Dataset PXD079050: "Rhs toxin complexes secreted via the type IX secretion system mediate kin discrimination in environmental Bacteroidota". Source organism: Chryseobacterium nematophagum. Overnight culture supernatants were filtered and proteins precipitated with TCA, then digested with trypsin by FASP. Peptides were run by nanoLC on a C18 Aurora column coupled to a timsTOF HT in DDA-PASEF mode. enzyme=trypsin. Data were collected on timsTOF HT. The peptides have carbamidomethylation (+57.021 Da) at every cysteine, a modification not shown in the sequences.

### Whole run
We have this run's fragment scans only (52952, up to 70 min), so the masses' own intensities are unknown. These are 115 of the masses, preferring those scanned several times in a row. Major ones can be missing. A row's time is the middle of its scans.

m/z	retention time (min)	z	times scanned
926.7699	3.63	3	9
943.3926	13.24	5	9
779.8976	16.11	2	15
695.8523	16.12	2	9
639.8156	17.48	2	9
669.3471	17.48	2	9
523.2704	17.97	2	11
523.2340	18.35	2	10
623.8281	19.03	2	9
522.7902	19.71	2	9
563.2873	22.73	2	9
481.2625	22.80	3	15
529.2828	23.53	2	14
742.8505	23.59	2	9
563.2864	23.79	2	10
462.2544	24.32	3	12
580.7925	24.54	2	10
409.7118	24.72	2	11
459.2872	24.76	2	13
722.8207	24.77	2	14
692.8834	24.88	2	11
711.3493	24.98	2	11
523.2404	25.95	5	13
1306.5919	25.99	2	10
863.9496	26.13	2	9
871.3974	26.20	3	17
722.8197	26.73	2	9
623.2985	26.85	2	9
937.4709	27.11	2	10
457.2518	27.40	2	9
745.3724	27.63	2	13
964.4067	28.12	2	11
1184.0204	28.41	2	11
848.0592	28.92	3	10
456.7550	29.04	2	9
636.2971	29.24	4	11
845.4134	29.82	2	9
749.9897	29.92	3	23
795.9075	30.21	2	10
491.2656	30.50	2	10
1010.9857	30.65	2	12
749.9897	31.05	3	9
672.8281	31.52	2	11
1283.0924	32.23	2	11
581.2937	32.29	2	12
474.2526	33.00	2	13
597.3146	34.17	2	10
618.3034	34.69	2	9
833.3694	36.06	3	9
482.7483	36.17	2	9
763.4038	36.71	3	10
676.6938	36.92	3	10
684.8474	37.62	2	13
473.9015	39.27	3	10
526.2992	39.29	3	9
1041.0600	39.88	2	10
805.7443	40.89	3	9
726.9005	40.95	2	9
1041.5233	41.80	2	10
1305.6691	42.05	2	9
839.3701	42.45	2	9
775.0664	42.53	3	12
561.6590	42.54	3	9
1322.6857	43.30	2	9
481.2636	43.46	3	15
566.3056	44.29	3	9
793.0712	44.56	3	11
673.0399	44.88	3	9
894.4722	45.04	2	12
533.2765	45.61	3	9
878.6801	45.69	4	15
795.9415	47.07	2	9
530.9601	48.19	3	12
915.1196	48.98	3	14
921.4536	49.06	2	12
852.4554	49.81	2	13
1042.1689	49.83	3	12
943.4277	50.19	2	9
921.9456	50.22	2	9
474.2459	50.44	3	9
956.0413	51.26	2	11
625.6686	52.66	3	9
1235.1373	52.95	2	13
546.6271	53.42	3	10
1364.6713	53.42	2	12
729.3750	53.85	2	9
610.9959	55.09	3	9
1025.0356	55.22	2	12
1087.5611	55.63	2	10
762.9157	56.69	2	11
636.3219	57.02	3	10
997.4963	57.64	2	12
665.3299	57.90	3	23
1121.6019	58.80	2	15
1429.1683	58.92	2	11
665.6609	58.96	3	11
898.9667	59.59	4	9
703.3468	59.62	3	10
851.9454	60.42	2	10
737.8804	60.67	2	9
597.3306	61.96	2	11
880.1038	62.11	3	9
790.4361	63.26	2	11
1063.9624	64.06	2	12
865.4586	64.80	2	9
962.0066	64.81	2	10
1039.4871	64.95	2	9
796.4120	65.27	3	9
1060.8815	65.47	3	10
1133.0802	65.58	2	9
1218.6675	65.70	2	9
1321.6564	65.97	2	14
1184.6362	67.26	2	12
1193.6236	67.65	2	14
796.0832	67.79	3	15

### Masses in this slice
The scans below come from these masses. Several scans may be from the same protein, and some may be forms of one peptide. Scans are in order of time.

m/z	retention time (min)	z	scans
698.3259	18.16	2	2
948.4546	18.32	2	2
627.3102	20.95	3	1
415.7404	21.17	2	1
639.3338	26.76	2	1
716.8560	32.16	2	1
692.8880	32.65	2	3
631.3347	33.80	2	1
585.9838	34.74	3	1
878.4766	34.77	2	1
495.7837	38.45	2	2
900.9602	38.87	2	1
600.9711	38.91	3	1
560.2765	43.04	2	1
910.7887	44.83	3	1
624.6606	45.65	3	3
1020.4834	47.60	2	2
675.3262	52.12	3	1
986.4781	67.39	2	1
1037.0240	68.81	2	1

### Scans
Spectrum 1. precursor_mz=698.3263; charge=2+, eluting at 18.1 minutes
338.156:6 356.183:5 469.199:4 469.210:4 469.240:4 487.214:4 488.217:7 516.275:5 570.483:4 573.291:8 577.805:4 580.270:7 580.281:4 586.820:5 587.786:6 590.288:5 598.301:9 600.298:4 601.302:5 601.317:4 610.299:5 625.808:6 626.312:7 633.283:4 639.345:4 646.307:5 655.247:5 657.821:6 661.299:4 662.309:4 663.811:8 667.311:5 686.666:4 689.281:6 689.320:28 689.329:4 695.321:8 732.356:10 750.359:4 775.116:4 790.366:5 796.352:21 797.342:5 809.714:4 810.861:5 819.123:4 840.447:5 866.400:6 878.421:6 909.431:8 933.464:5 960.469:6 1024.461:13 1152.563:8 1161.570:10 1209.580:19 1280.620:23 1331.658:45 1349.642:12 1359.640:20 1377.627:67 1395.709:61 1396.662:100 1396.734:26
Call: DAGKDISESGAM[Oxidation]AK
Assignment confidence: 0.99
Source protein: Cyclohex-1-ene-1-carbonyl-CoA dehydrogenase (D1632_13455, A0A3M7LAQ8)
Assignments:
469.199	b5-H2O+
487.214	b5+
516.275	y6-CH4SO+
580.281	y6+
600.298	b6+
689.320	precursor-H2O++
732.356	y8-CH4SO+
796.352	y8+
909.431	y9+
960.469	y10-CH4SO+
1024.461	y10+
1152.563	y11+
1209.580	y12+
1280.620	y13+

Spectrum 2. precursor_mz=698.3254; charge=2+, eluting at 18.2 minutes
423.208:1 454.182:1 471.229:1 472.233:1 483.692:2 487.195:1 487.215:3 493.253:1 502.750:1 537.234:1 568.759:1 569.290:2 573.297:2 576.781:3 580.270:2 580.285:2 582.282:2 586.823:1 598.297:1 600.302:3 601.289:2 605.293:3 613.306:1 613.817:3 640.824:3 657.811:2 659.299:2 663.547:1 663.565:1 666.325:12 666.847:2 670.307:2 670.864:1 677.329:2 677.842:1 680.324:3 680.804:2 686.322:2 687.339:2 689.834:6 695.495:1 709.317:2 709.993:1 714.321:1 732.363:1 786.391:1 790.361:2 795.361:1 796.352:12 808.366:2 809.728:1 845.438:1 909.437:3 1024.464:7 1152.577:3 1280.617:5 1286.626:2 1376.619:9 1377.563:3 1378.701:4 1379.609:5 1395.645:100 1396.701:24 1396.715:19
The same precursor as scan 1 and at about the same time. Recurring here: that scan's b5+, b6+, y6+, y8+, y9+, y10+, y11+ and y13+.
Call: DAGKDISESGAM[Oxidation]AK
Assignment confidence: 0.99
Source protein: Cyclohex-1-ene-1-carbonyl-CoA dehydrogenase (D1632_13455, A0A3M7LAQ8)
Assignments:
487.215	b5+
493.253	y5+
573.297	y12-CH4SO++
576.781	y11++
580.270	y6+
582.282	b6-H2O+
600.302	b6+
605.293	y12++
666.325	precursor-CH4SO++
670.307	b7-NH3+
687.339	b7+
709.317	y7+
796.352	y8+
845.438	y9-CH4SO+
909.437	y9+
1024.464	y10+
1152.577	y11+
1280.617	y13+
1395.645	precursor+

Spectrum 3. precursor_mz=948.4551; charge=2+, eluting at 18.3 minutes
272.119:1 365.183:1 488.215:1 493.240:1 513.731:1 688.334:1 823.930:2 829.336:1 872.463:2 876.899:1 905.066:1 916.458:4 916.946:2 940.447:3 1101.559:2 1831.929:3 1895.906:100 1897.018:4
Call: AATEKDAGKDISESGAM[Oxidation]AK
Assignment confidence: 0.60
Other possibilities: something else - 0.40
Source protein: Cyclohex-1-ene-1-carbonyl-CoA dehydrogenase (D1632_13455, A0A3M7LAQ8), if the peptide is right
Assignments:
365.183	y3+
493.240	y5+
872.463	b9+
916.458	precursor-CH4SO++
1895.906	precursor+

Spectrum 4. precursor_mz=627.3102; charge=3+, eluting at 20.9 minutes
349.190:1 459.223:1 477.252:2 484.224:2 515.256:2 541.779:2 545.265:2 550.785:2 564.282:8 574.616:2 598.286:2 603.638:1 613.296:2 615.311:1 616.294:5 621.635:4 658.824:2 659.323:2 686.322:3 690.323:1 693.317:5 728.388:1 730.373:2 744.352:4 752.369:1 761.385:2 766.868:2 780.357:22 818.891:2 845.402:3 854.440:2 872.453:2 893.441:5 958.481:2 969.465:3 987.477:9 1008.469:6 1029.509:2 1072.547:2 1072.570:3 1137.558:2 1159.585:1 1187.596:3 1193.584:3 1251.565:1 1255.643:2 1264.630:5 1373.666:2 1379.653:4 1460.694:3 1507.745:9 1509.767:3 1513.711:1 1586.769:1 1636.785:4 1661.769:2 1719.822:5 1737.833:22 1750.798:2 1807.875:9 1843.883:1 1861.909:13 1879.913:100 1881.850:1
Call: AATEKDAGKDISESGAMAK
Assignment confidence: 0.99
Source protein: Cyclohex-1-ene-1-carbonyl-CoA dehydrogenase (D1632_13455, A0A3M7LAQ8)
Assignments:
349.190	y3+
477.252	y5+
541.779	b11-H2O++
550.785	b11++
564.282	y6+
598.286	b6-H2O+
616.294	b6+
621.635	precursor-NH3+++
658.824	b13++
659.323	b13++ 13C
690.323	y14++
693.317	y7+
744.352	b8+
780.357	y8+
818.891	y16++
854.440	b9-H2O+
872.453	b9+
893.441	y9+
969.465	b10-H2O+
987.477	b10+
1008.469	y10+
1187.596	b12+
1193.584	y12+
1264.630	y13+
1379.653	y14+
1460.694	b15+
1507.745	y15+
1513.711	b16-H2O+
1636.785	y16+
1719.822	y17-H2O+
1737.833	y17+
1879.913	precursor+

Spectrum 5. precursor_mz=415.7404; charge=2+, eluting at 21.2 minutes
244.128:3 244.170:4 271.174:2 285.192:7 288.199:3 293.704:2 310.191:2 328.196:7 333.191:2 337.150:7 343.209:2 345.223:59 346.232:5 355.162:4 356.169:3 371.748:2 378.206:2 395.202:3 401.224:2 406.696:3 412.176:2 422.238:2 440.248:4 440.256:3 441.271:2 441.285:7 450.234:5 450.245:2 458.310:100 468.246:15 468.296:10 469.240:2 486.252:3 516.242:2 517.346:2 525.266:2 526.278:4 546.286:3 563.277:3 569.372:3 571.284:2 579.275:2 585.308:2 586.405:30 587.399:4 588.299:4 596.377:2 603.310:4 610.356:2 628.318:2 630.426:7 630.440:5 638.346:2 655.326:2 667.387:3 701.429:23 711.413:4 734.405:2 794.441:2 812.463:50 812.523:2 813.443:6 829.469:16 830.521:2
Call: EDKLGIR
Assignment confidence: 0.95
Source protein: Cyclohex-1-ene-1-carbonyl-CoA dehydrogenase (D1632_13455, A0A3M7LAQ8)
Assignments:
244.128	internal DK
271.174	y2-NH3+
285.192	y5-NH3++
288.199	y2+
293.704	y5++
328.196	y3-NH3+
345.223	y3+
355.162	b3-H2O+
441.285	y4-NH3+
458.310	y4+
468.246	b4-H2O+
486.252	b4+
525.266	b5-H2O+
569.372	y5-NH3+
586.405	y5+
638.346	b6-H2O+
701.429	y6+

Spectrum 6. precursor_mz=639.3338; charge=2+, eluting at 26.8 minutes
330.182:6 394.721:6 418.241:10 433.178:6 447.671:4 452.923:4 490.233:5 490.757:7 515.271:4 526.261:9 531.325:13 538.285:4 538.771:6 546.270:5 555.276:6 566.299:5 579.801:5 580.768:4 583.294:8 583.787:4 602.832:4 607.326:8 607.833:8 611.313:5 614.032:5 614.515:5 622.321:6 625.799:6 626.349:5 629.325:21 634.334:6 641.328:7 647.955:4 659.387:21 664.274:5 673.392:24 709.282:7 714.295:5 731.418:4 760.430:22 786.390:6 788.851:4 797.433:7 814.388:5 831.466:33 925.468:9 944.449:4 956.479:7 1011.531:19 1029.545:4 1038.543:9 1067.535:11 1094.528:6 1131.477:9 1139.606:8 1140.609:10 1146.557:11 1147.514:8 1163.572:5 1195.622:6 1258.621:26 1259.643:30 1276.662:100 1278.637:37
Call: LADM[Oxidation]ATQITAAR
Assignment confidence: 0.90
Source protein: Cyclohex-1-ene-1-carbonyl-CoA dehydrogenase (D1632_13455, A0A3M7LAQ8)
Assignments:
418.241	y4+
531.325	y5+
555.276	b6-CH4SO+
607.326	precursor-CH4SO++
607.833	precursor-CH4SO++ 13C
659.387	y6+
760.430	y7+
831.466	y8+
1146.557	y11-H2O+

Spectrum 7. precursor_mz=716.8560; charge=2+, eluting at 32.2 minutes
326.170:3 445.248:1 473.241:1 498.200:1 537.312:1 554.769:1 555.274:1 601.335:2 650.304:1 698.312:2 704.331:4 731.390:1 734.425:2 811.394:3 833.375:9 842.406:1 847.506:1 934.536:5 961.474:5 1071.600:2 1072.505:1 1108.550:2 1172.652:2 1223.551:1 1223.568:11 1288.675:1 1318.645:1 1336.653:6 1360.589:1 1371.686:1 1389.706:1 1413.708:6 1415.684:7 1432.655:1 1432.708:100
Call: GSDTHSLIFNNVK selected as M+1
Assignment confidence: 0.70
Other possibilities: something else - 0.30
Source protein: Cyclohex-1-ene-1-carbonyl-CoA dehydrogenase (D1632_13455, A0A3M7LAQ8), if the peptide is right
Assignments:
498.200	b5+
698.312	b7+
734.425	y6+
811.394	b8+
847.506	y7+
934.536	y8+
1071.600	y9+
1072.505	b10+
1172.652	y10+

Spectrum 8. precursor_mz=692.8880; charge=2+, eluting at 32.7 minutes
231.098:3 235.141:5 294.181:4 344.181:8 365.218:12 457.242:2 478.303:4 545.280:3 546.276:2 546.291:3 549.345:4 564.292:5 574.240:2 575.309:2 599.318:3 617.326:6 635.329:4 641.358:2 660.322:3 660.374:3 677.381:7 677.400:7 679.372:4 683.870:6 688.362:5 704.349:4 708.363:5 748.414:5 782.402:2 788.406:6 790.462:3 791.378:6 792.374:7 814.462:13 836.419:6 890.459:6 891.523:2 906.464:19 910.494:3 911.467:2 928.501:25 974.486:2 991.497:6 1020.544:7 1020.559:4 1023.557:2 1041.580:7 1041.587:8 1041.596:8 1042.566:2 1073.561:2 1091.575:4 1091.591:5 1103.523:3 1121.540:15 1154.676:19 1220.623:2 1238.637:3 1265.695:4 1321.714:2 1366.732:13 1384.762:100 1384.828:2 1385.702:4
Call: TEIINHQAIAFK
Assignment confidence: 0.99
Source protein: Cyclohex-1-ene-1-carbonyl-CoA dehydrogenase (D1632_13455, A0A3M7LAQ8)
Assignments:
231.098	b2+
294.181	y2+
344.181	b3+
365.218	y3+
478.303	y4+
546.291	b10++
549.345	y5+
660.374	y6-NH3+
677.400	y6+
683.870	precursor-H2O++
708.363	b6+
814.462	y7+
836.419	b7+
911.467	y8-NH3+
928.501	y8+
1020.544	b9+
1041.587	y9+
1073.561	b10-H2O+
1091.591	b10+
1154.676	y10+
1220.623	b11-H2O+
1238.637	b11+
1265.695	y11-H2O+
1384.762	precursor+

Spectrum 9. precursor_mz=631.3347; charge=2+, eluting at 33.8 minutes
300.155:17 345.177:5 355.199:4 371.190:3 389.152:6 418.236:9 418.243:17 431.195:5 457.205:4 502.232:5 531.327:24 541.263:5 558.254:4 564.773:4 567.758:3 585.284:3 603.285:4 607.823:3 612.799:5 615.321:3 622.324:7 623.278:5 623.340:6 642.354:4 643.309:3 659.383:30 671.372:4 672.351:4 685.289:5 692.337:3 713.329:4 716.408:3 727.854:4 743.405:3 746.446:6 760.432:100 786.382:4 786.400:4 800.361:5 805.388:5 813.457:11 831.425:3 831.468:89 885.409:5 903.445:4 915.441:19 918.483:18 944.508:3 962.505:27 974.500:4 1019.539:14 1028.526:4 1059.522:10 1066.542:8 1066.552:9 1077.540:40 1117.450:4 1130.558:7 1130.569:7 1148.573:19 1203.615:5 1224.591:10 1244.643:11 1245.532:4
Against scan 6, this peptide measures about 16.00 Da lighter. Recurring here: that scan's y4+, y5+, y6+, y7+ and y8+.
Call: LADMATQITAAR
Assignment confidence: 0.99
Source protein: Cyclohex-1-ene-1-carbonyl-CoA dehydrogenase (D1632_13455, A0A3M7LAQ8)
Assignments:
300.155	b3+
389.152	internal ADMA
418.243	y4+
431.195	b4+
502.232	b5+
531.327	y5+
603.285	b6+
622.324	precursor-H2O++
642.354	y6-NH3+
659.383	y6+
713.329	b7-H2O+
743.405	y7-NH3+
760.432	y7+
813.457	y8-H2O+
831.468	y8+
944.508	y9-H2O+
962.505	y9+
1059.522	y10-H2O+
1077.540	y10+
1130.558	y11-H2O+
1148.573	y11+
Likely also present: GHFLDDSLVEK (2+), giving b6+ 685.289, y7+ 805.388, b8+ 885.409, y8+ 918.483

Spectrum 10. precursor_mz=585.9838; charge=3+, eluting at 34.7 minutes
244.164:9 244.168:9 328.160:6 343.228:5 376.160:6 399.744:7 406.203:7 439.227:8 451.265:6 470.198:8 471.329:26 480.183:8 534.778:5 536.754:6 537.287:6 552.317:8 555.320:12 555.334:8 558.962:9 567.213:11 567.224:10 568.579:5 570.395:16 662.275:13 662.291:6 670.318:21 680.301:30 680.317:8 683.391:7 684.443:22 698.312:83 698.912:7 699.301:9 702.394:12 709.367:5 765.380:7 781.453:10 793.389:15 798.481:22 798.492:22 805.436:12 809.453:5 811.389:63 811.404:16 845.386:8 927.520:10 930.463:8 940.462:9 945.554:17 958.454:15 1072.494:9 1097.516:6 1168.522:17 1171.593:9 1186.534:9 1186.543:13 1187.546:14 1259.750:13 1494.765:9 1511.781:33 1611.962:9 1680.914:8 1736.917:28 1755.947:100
Call: GSDTHSLIFNNVKVPK
Assignment confidence: 0.99
Source protein: Cyclohex-1-ene-1-carbonyl-CoA dehydrogenase (D1632_13455, A0A3M7LAQ8)
Assignments:
244.164	y2+
328.160	internal NNV
343.228	y3+
376.160	internal FNN
399.744	y7++
406.203	b8++
439.227	internal THSL
451.265	internal HSLI
471.329	y4+
480.183	b5-H2O+
536.754	b10++
567.213	b6-H2O+
570.395	y5+
680.301	b7-H2O+
684.443	y6+
698.312	b7+
781.453	y7-NH3+
793.389	b8-H2O+
798.481	y7+
805.436	b15++
811.389	b8+
930.463	a9+
940.462	b9-H2O+
945.554	y8+
958.454	b9+
1072.494	b10+
1168.522	b11-H2O+
1186.543	b11+
1187.546	b11+ 13C
1494.765	b14-H2O+
1680.914	y15-H2O+

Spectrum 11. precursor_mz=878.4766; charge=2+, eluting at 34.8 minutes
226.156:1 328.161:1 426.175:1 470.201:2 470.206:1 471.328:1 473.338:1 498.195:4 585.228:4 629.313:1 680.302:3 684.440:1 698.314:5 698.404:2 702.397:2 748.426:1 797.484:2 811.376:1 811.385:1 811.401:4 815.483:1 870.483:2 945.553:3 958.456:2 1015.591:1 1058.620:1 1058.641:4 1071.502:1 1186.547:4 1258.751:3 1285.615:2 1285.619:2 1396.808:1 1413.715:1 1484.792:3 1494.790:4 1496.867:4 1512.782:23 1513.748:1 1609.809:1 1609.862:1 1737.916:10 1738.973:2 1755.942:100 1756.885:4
The same neutral mass as scan 10, at another charge and at about the same time. The peaks in common include that scan's b7+, b8+, b9+, b11+, y4+, y6+ and y8+.
Call: GSDTHSLIFNNVKVPK
Assignment confidence: 0.99
Source protein: Cyclohex-1-ene-1-carbonyl-CoA dehydrogenase (D1632_13455, A0A3M7LAQ8)
Assignments:
226.156	y2-H2O+
328.161	internal NNV
470.201	a5+
471.328	y4+
498.195	b5+
585.228	b6+
680.302	b7-H2O+
684.440	y6+
698.314	b7+
698.404	y12++
811.401	b8+
945.553	y8+
958.456	b9+
1058.641	y9+
1186.547	b11+
1258.751	y11+
1285.619	b12+
1413.715	b13+
1484.792	a14+
1494.790	b14-H2O+
1496.867	y13+
1512.782	b14+
1609.809	b15+
1755.942	precursor+

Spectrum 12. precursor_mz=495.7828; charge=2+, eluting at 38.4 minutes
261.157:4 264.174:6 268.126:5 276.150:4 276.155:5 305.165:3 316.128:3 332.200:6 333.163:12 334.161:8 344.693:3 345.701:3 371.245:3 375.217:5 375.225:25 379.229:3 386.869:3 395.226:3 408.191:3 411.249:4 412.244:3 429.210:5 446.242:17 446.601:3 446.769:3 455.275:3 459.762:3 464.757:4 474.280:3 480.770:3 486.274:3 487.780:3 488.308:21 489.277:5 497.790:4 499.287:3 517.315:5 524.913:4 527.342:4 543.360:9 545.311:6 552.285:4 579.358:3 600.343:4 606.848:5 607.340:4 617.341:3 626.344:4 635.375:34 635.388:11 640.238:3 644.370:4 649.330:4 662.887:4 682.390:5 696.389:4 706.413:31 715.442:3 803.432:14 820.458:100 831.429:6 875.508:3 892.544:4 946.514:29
Call: GINAFIVEK
Assignment confidence: 0.99
Source protein: Cyclohex-1-ene-1-carbonyl-CoA dehydrogenase (D1632_13455, A0A3M7LAQ8)
Assignments:
268.126	b3-NH3+
276.155	y2+
375.225	y3+
446.242	internal INAF
488.308	y4+
635.375	y5+
706.413	y6+
803.432	y7-NH3+
820.458	y7+

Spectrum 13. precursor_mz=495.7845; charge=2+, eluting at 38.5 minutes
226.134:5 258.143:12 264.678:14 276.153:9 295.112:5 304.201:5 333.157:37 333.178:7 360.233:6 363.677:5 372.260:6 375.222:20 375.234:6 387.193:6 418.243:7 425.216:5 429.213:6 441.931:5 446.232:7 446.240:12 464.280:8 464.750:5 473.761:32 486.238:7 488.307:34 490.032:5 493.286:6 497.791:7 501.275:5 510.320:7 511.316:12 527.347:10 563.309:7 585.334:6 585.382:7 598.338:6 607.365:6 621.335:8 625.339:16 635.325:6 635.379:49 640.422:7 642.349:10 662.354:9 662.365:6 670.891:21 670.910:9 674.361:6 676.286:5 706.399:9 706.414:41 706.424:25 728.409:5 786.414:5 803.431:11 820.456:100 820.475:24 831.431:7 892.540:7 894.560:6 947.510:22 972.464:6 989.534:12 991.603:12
Same precursor as scan 12 and at about the same time. The peaks in common include that scan's y2+, y3+, y4+, y5+, y6+ and y7+.
Call: GINAFIVEK
Assignment confidence: 0.99
Source protein: Cyclohex-1-ene-1-carbonyl-CoA dehydrogenase (D1632_13455, A0A3M7LAQ8)
Assignments:
258.143	y2-H2O+
276.153	y2+
333.157	internal NAF
375.222	y3+
446.240	internal INAF
486.238	b5-NH3+
488.307	y4+
598.338	b6-H2O+
635.379	y5+
706.414	y6+
803.431	y7-NH3+
820.456	y7+

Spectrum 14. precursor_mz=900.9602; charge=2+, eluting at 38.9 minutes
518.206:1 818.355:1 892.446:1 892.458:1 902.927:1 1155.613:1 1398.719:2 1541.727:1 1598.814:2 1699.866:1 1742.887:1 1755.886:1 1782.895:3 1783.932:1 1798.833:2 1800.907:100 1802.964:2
Call: TTAEDKGDYYLLNGIK
Assignment confidence: 0.90
Source protein: Cyclohex-1-ene-1-carbonyl-CoA dehydrogenase (D1632_13455, A0A3M7LAQ8)
Assignments:
518.206	b5+
818.355	b8+
892.446	precursor-NH3++
1155.613	y10+
1398.719	y12+
1541.727	b14+
1598.814	y14+
1699.866	y15+
1800.907	precursor+

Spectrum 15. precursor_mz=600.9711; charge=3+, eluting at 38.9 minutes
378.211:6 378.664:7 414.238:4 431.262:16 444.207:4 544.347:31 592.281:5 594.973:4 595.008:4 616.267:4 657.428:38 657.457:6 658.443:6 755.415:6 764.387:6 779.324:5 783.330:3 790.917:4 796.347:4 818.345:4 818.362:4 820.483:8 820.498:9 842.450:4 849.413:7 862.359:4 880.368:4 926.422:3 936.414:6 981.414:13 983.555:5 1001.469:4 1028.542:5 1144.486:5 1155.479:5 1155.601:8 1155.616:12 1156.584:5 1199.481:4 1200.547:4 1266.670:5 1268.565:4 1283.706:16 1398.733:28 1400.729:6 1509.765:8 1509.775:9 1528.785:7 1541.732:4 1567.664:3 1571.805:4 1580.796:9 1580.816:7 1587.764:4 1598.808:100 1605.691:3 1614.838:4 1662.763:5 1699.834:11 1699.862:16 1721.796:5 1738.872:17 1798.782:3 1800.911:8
The same neutral mass as scan 14, at another charge and at about the same time. The peaks in common include scan 14's b8+, b14+, y10+, y12+, y14+ and y15+.
Call: TTAEDKGDYYLLNGIK
Assignment confidence: 0.99
Source protein: Cyclohex-1-ene-1-carbonyl-CoA dehydrogenase (D1632_13455, A0A3M7LAQ8)
Assignments:
414.238	y4-NH3+
431.262	y4+
444.207	internal AEDK
544.347	y5+
594.973	precursor-H2O+++
657.428	y6+
764.387	y13++
818.345	b8+
820.498	y7+
981.414	b9+
983.555	y8+
1144.486	b10+
1155.601	y10+
1266.670	y11-NH3+
1283.706	y11+
1398.733	y12+
1509.765	y13-H2O+
1541.732	b14+
1580.796	y14-H2O+
1598.808	y14+
1699.862	y15+
1800.911	precursor+

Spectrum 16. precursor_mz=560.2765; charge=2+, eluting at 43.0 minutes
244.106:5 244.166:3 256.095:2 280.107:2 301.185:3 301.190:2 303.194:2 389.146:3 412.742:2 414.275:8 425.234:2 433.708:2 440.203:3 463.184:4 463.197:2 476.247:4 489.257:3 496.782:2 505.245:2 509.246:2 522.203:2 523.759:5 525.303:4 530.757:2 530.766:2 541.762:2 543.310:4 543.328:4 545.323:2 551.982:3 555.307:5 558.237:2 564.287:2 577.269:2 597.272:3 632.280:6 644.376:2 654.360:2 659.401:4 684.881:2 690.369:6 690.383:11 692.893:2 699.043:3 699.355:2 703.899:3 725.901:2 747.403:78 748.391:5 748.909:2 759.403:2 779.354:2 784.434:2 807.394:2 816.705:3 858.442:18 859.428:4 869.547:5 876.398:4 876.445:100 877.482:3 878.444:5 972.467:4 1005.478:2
Call: GWEGFEIGPK
Assignment confidence: 0.99
Source protein: Cyclohex-1-ene-1-carbonyl-CoA dehydrogenase (D1632_13455, A0A3M7LAQ8)
Assignments:
244.106	b2+
244.166	y2+
301.185	y3+
414.275	y4+
463.184	internal EGFE
525.303	y5-H2O+
543.310	y5+
690.383	y6+
747.403	y7+
858.442	y8-H2O+
859.428	y8-NH3+
876.398	b8+
876.445	y8+

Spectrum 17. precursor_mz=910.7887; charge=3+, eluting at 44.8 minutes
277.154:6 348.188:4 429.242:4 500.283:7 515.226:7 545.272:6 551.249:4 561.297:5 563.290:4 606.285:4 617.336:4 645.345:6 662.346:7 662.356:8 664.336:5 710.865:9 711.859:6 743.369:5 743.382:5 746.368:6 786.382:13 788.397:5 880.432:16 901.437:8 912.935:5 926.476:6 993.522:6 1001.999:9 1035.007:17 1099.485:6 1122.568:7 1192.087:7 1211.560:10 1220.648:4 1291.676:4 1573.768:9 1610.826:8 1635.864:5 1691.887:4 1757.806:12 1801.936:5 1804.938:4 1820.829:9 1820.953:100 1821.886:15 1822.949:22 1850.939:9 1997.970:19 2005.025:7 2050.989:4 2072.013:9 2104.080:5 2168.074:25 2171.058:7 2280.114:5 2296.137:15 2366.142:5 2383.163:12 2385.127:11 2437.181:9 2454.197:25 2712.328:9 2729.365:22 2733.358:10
Call: LYASQVAM[Oxidation]DTTIEAVQIHGGYGYVK
Assignment confidence: 0.99
Source protein: Cyclohex-1-ene-1-carbonyl-CoA dehydrogenase (D1632_13455, A0A3M7LAQ8)
Assignments:
277.154	b2+
348.188	b3+
545.272	b5-H2O+
561.297	y10++
563.290	b5+
662.346	b6+
710.865	y13++
743.369	y7+
880.432	b8+
993.522	y9+
1035.007	y19++
1192.087	y22++
1220.648	y11+
1291.676	y12+
1850.939	b17+
1997.970	y18+
2050.989	y19-H2O+
2104.080	y20-CH4SO+
2168.074	y20+
2296.137	y21+
2366.142	y22-NH3+
2383.163	y22+
2437.181	y23-NH3+
2454.197	y23+

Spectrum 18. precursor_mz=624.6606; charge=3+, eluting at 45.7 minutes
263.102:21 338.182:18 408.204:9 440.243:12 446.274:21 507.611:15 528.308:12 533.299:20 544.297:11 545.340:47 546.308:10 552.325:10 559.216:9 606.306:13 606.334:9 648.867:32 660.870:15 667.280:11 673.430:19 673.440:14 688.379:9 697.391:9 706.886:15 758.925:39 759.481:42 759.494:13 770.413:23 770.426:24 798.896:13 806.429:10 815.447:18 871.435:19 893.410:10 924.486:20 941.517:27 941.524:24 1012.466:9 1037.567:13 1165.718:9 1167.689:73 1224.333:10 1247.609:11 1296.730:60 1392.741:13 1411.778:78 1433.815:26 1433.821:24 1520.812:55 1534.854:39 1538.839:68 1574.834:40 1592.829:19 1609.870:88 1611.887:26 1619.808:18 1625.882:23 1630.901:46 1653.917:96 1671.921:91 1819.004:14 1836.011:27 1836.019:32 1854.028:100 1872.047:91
Call: DFAQNELLPGVIERDR
Assignment confidence: 0.90
Source protein: Cyclohex-1-ene-1-carbonyl-CoA dehydrogenase (D1632_13455, A0A3M7LAQ8)
Assignments:
263.102	b2+
559.216	b5-NH3+
648.867	y11++
688.379	y5+
770.413	y6-NH3+
924.486	y8-NH3+
941.517	y8+
1037.567	y9-NH3+
1167.689	y10+
1296.730	y11+
1392.741	y12-H2O+
1520.812	y13-H2O+
1538.839	y13+
1592.829	y14-NH3+
1609.870	y14+

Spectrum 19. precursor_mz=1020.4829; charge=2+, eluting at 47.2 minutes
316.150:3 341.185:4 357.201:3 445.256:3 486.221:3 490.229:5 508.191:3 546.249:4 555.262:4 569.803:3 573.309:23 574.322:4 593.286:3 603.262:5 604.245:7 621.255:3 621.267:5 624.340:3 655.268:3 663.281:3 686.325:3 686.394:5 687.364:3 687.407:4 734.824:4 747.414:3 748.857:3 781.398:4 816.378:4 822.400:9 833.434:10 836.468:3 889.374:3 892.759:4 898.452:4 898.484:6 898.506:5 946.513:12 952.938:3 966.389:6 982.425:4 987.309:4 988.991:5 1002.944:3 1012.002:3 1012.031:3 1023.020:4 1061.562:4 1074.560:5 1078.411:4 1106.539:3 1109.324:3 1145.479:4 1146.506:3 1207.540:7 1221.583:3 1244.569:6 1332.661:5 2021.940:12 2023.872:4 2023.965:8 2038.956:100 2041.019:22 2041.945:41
Call: MDFNLSEEQLM[Oxidation]IQQAAR
Assignment confidence: 0.99
Source protein: Cyclohex-1-ene-1-carbonyl-CoA dehydrogenase (D1632_13455, A0A3M7LAQ8)
Assignments:
445.256	y4+
490.229	internal DFNL
508.191	b4+
573.309	y5+
603.262	b5-H2O+
604.245	b5-NH3+
621.267	b5+
686.394	y6+
833.434	y7+
946.513	y8+
966.389	b8+
1074.560	y9+
1207.540	b10+
1332.661	y11+

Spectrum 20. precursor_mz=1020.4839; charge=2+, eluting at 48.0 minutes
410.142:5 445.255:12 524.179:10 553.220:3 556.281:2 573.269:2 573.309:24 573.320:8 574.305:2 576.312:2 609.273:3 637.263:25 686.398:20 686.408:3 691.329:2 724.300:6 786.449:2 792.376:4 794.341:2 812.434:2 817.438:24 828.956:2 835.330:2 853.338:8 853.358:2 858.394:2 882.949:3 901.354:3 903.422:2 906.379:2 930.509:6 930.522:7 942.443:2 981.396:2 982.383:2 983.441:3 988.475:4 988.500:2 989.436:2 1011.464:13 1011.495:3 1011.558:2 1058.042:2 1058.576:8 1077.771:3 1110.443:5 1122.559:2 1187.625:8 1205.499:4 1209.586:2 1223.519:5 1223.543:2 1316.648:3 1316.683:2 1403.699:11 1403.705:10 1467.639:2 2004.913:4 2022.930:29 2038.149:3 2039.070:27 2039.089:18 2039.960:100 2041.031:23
The same precursor as scan 19. A modification may sit on another residue here, which would move the fragments between the two sites. The peaks in common include that scan's y4+, y5+ and y6+.
Call: M[Oxidation]DFNLSEEQLMIQQAAR
Assignment confidence: 0.99
Source protein: Cyclohex-1-ene-1-carbonyl-CoA dehydrogenase (D1632_13455, A0A3M7LAQ8)
Assignments:
410.142	b3+
445.255	y4+
524.179	b4+
556.281	y5-NH3+
573.269	b5-CH4SO+
573.309	y5+
609.273	a5+
637.263	b5+
686.398	y6+
724.300	b6+
817.438	y7+
835.330	b7-H2O+
853.338	b7+
930.522	y8+
982.383	b8+
988.475	precursor-CH4SO++
1011.464	precursor-H2O++
1058.576	y9+
1110.443	b9+
1187.625	y10+
1205.499	b10-H2O+
1223.519	b10+
1316.648	y11+
1403.699	y12+
1467.639	b12+
2039.960	precursor+

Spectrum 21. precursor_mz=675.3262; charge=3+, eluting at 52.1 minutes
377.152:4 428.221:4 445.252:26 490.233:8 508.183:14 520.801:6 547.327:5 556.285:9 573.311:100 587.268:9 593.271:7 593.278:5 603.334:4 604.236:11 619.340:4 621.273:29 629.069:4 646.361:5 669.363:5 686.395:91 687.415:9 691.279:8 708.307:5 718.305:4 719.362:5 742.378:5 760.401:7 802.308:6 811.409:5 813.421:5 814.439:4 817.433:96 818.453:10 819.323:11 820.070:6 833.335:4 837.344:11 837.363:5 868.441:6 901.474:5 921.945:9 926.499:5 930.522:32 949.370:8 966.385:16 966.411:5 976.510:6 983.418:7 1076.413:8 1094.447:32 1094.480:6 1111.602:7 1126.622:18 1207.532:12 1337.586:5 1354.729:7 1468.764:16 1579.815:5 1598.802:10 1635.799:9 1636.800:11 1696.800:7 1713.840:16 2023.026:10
Compared with scan 19, the neutral mass is about 15.99 Da lighter. Shared peaks include that scan's b4+, b5+, b8+, b10+, y4+, y5+ and y6+. Moved by the same mass: that scan's y7+ to 817.433, y8+ to 930.522.
Call: MDFNLSEEQLMIQQAAR
Assignment confidence: 0.99
Source protein: Cyclohex-1-ene-1-carbonyl-CoA dehydrogenase (D1632_13455, A0A3M7LAQ8)
Assignments:
428.221	y4-NH3+
445.252	y4+
490.233	internal DFNL
508.183	b4+
556.285	y5-NH3+
573.311	y5+
593.278	a5+
604.236	b5-NH3+
621.273	b5+
669.363	y6-NH3+
686.395	y6+
691.279	b6-NH3+
708.307	b6+
817.433	y7+
837.344	b7+
930.522	y8+
949.370	b8-NH3+
966.385	b8+
1094.447	b9+
1207.532	b10+

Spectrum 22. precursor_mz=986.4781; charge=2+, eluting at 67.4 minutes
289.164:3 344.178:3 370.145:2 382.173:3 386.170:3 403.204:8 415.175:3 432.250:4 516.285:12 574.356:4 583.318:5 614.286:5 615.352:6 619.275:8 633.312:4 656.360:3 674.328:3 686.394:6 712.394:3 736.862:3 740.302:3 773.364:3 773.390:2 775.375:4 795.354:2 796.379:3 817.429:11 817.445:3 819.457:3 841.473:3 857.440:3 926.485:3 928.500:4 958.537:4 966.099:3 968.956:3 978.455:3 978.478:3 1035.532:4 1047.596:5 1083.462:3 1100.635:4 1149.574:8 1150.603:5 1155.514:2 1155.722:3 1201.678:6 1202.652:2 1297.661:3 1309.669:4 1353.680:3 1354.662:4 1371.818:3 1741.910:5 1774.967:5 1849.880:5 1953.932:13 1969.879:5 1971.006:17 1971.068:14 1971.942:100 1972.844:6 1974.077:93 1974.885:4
Call: IGEDGFGFNFAMAVLNGGR
Assignment confidence: 0.99
Source protein: Cyclohex-1-ene-1-carbonyl-CoA dehydrogenase (D1632_13455, A0A3M7LAQ8)
Assignments:
289.164	y3+
403.204	y4+
415.175	b4+
516.285	y5+
615.352	y6+
619.275	b6+
686.394	y7+
817.429	y8+
1035.532	y10+
1149.574	y11+
1155.514	b11+
1353.680	y13+

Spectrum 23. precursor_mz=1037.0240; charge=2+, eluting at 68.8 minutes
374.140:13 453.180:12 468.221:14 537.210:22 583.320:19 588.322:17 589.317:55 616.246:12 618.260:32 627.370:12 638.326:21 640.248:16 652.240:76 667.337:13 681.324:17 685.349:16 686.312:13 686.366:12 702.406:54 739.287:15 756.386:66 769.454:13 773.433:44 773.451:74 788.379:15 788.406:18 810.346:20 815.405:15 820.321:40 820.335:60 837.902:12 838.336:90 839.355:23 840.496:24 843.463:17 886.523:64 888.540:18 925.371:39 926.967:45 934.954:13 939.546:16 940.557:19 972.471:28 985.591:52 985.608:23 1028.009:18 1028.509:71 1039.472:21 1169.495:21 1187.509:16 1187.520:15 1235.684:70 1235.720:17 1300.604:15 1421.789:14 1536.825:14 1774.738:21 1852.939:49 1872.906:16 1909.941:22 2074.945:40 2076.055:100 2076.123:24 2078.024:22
Call: YGGAGMDSVSYVLAIEEIAK
Assignment confidence: 0.99
Source protein: Cyclohex-1-ene-1-carbonyl-CoA dehydrogenase (D1632_13455, A0A3M7LAQ8)
Assignments:
537.210	b6+
589.317	y5+
652.240	b7+
702.406	y6+
773.433	y7+
810.346	a9+
820.335	b9-H2O+
838.336	b9+
886.523	y8+
925.371	b10+
926.967	y18++
985.591	y9+
1028.009	precursor-H2O++
1028.509	precursor-NH3++
1169.495	b12-H2O+
1187.509	b12+
1235.684	y11+
1300.604	b13+
1421.789	y13+
1536.825	y14+
1852.939	y18+
1909.941	y19+

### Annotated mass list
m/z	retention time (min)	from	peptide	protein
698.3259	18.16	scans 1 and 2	DAGKDISESGAM[Oxidation]AK	Cyclohex-1-ene-1-carbonyl-CoA dehydrogenase (A0A3M7LAQ8)
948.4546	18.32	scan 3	AATEKDAGKDISESGAM[Oxidation]AK (uncertain)	Cyclohex-1-ene-1-carbonyl-CoA dehydrogenase (A0A3M7LAQ8), if the peptide is right
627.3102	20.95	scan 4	AATEKDAGKDISESGAMAK	Cyclohex-1-ene-1-carbonyl-CoA dehydrogenase (A0A3M7LAQ8)
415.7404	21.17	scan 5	EDKLGIR	Cyclohex-1-ene-1-carbonyl-CoA dehydrogenase (A0A3M7LAQ8)
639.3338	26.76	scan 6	LADM[Oxidation]ATQITAAR	Cyclohex-1-ene-1-carbonyl-CoA dehydrogenase (A0A3M7LAQ8)
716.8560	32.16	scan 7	GSDTHSLIFNNVK selected as M+1 (uncertain)	Cyclohex-1-ene-1-carbonyl-CoA dehydrogenase (A0A3M7LAQ8), if the peptide is right
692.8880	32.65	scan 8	TEIINHQAIAFK	Cyclohex-1-ene-1-carbonyl-CoA dehydrogenase (A0A3M7LAQ8)
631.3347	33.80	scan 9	LADMATQITAAR	Cyclohex-1-ene-1-carbonyl-CoA dehydrogenase (A0A3M7LAQ8)
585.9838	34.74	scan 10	GSDTHSLIFNNVKVPK	Cyclohex-1-ene-1-carbonyl-CoA dehydrogenase (A0A3M7LAQ8)
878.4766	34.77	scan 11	GSDTHSLIFNNVKVPK	Cyclohex-1-ene-1-carbonyl-CoA dehydrogenase (A0A3M7LAQ8)
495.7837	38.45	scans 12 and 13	GINAFIVEK	Cyclohex-1-ene-1-carbonyl-CoA dehydrogenase (A0A3M7LAQ8)
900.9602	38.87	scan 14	TTAEDKGDYYLLNGIK	Cyclohex-1-ene-1-carbonyl-CoA dehydrogenase (A0A3M7LAQ8)
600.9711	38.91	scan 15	TTAEDKGDYYLLNGIK	Cyclohex-1-ene-1-carbonyl-CoA dehydrogenase (A0A3M7LAQ8)
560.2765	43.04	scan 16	GWEGFEIGPK	Cyclohex-1-ene-1-carbonyl-CoA dehydrogenase (A0A3M7LAQ8)
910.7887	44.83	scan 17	LYASQVAM[Oxidation]DTTIEAVQIHGGYGYVK	Cyclohex-1-ene-1-carbonyl-CoA dehydrogenase (A0A3M7LAQ8)
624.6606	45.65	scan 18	DFAQNELLPGVIERDR	Cyclohex-1-ene-1-carbonyl-CoA dehydrogenase (A0A3M7LAQ8)
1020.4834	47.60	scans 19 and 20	MDFNLSEEQLM[Oxidation]IQQAAR	Cyclohex-1-ene-1-carbonyl-CoA dehydrogenase (A0A3M7LAQ8)
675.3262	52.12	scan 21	MDFNLSEEQLMIQQAAR	Cyclohex-1-ene-1-carbonyl-CoA dehydrogenase (A0A3M7LAQ8)
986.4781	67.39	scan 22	IGEDGFGFNFAMAVLNGGR	Cyclohex-1-ene-1-carbonyl-CoA dehydrogenase (A0A3M7LAQ8)
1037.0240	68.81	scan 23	YGGAGMDSVSYVLAIEEIAK	Cyclohex-1-ene-1-carbonyl-CoA dehydrogenase (A0A3M7LAQ8)

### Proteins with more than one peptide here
- Scans 1, 2, 4, 5, 6, 8, 9, 10, 11, 12, 13, 14, 15, 16, 17, 18, 19, 20, 21, 22 and 23: 14 peptides of Cyclohex-1-ene-1-carbonyl-CoA dehydrogenase (D1632_13455, A0A3M7LAQ8). These scans cover residues 1-33, 59-78, 139-154, 180-221, 225-243, 273-296 and 302-345 of its 379 residues. Scans 3 and 7 may belong here too.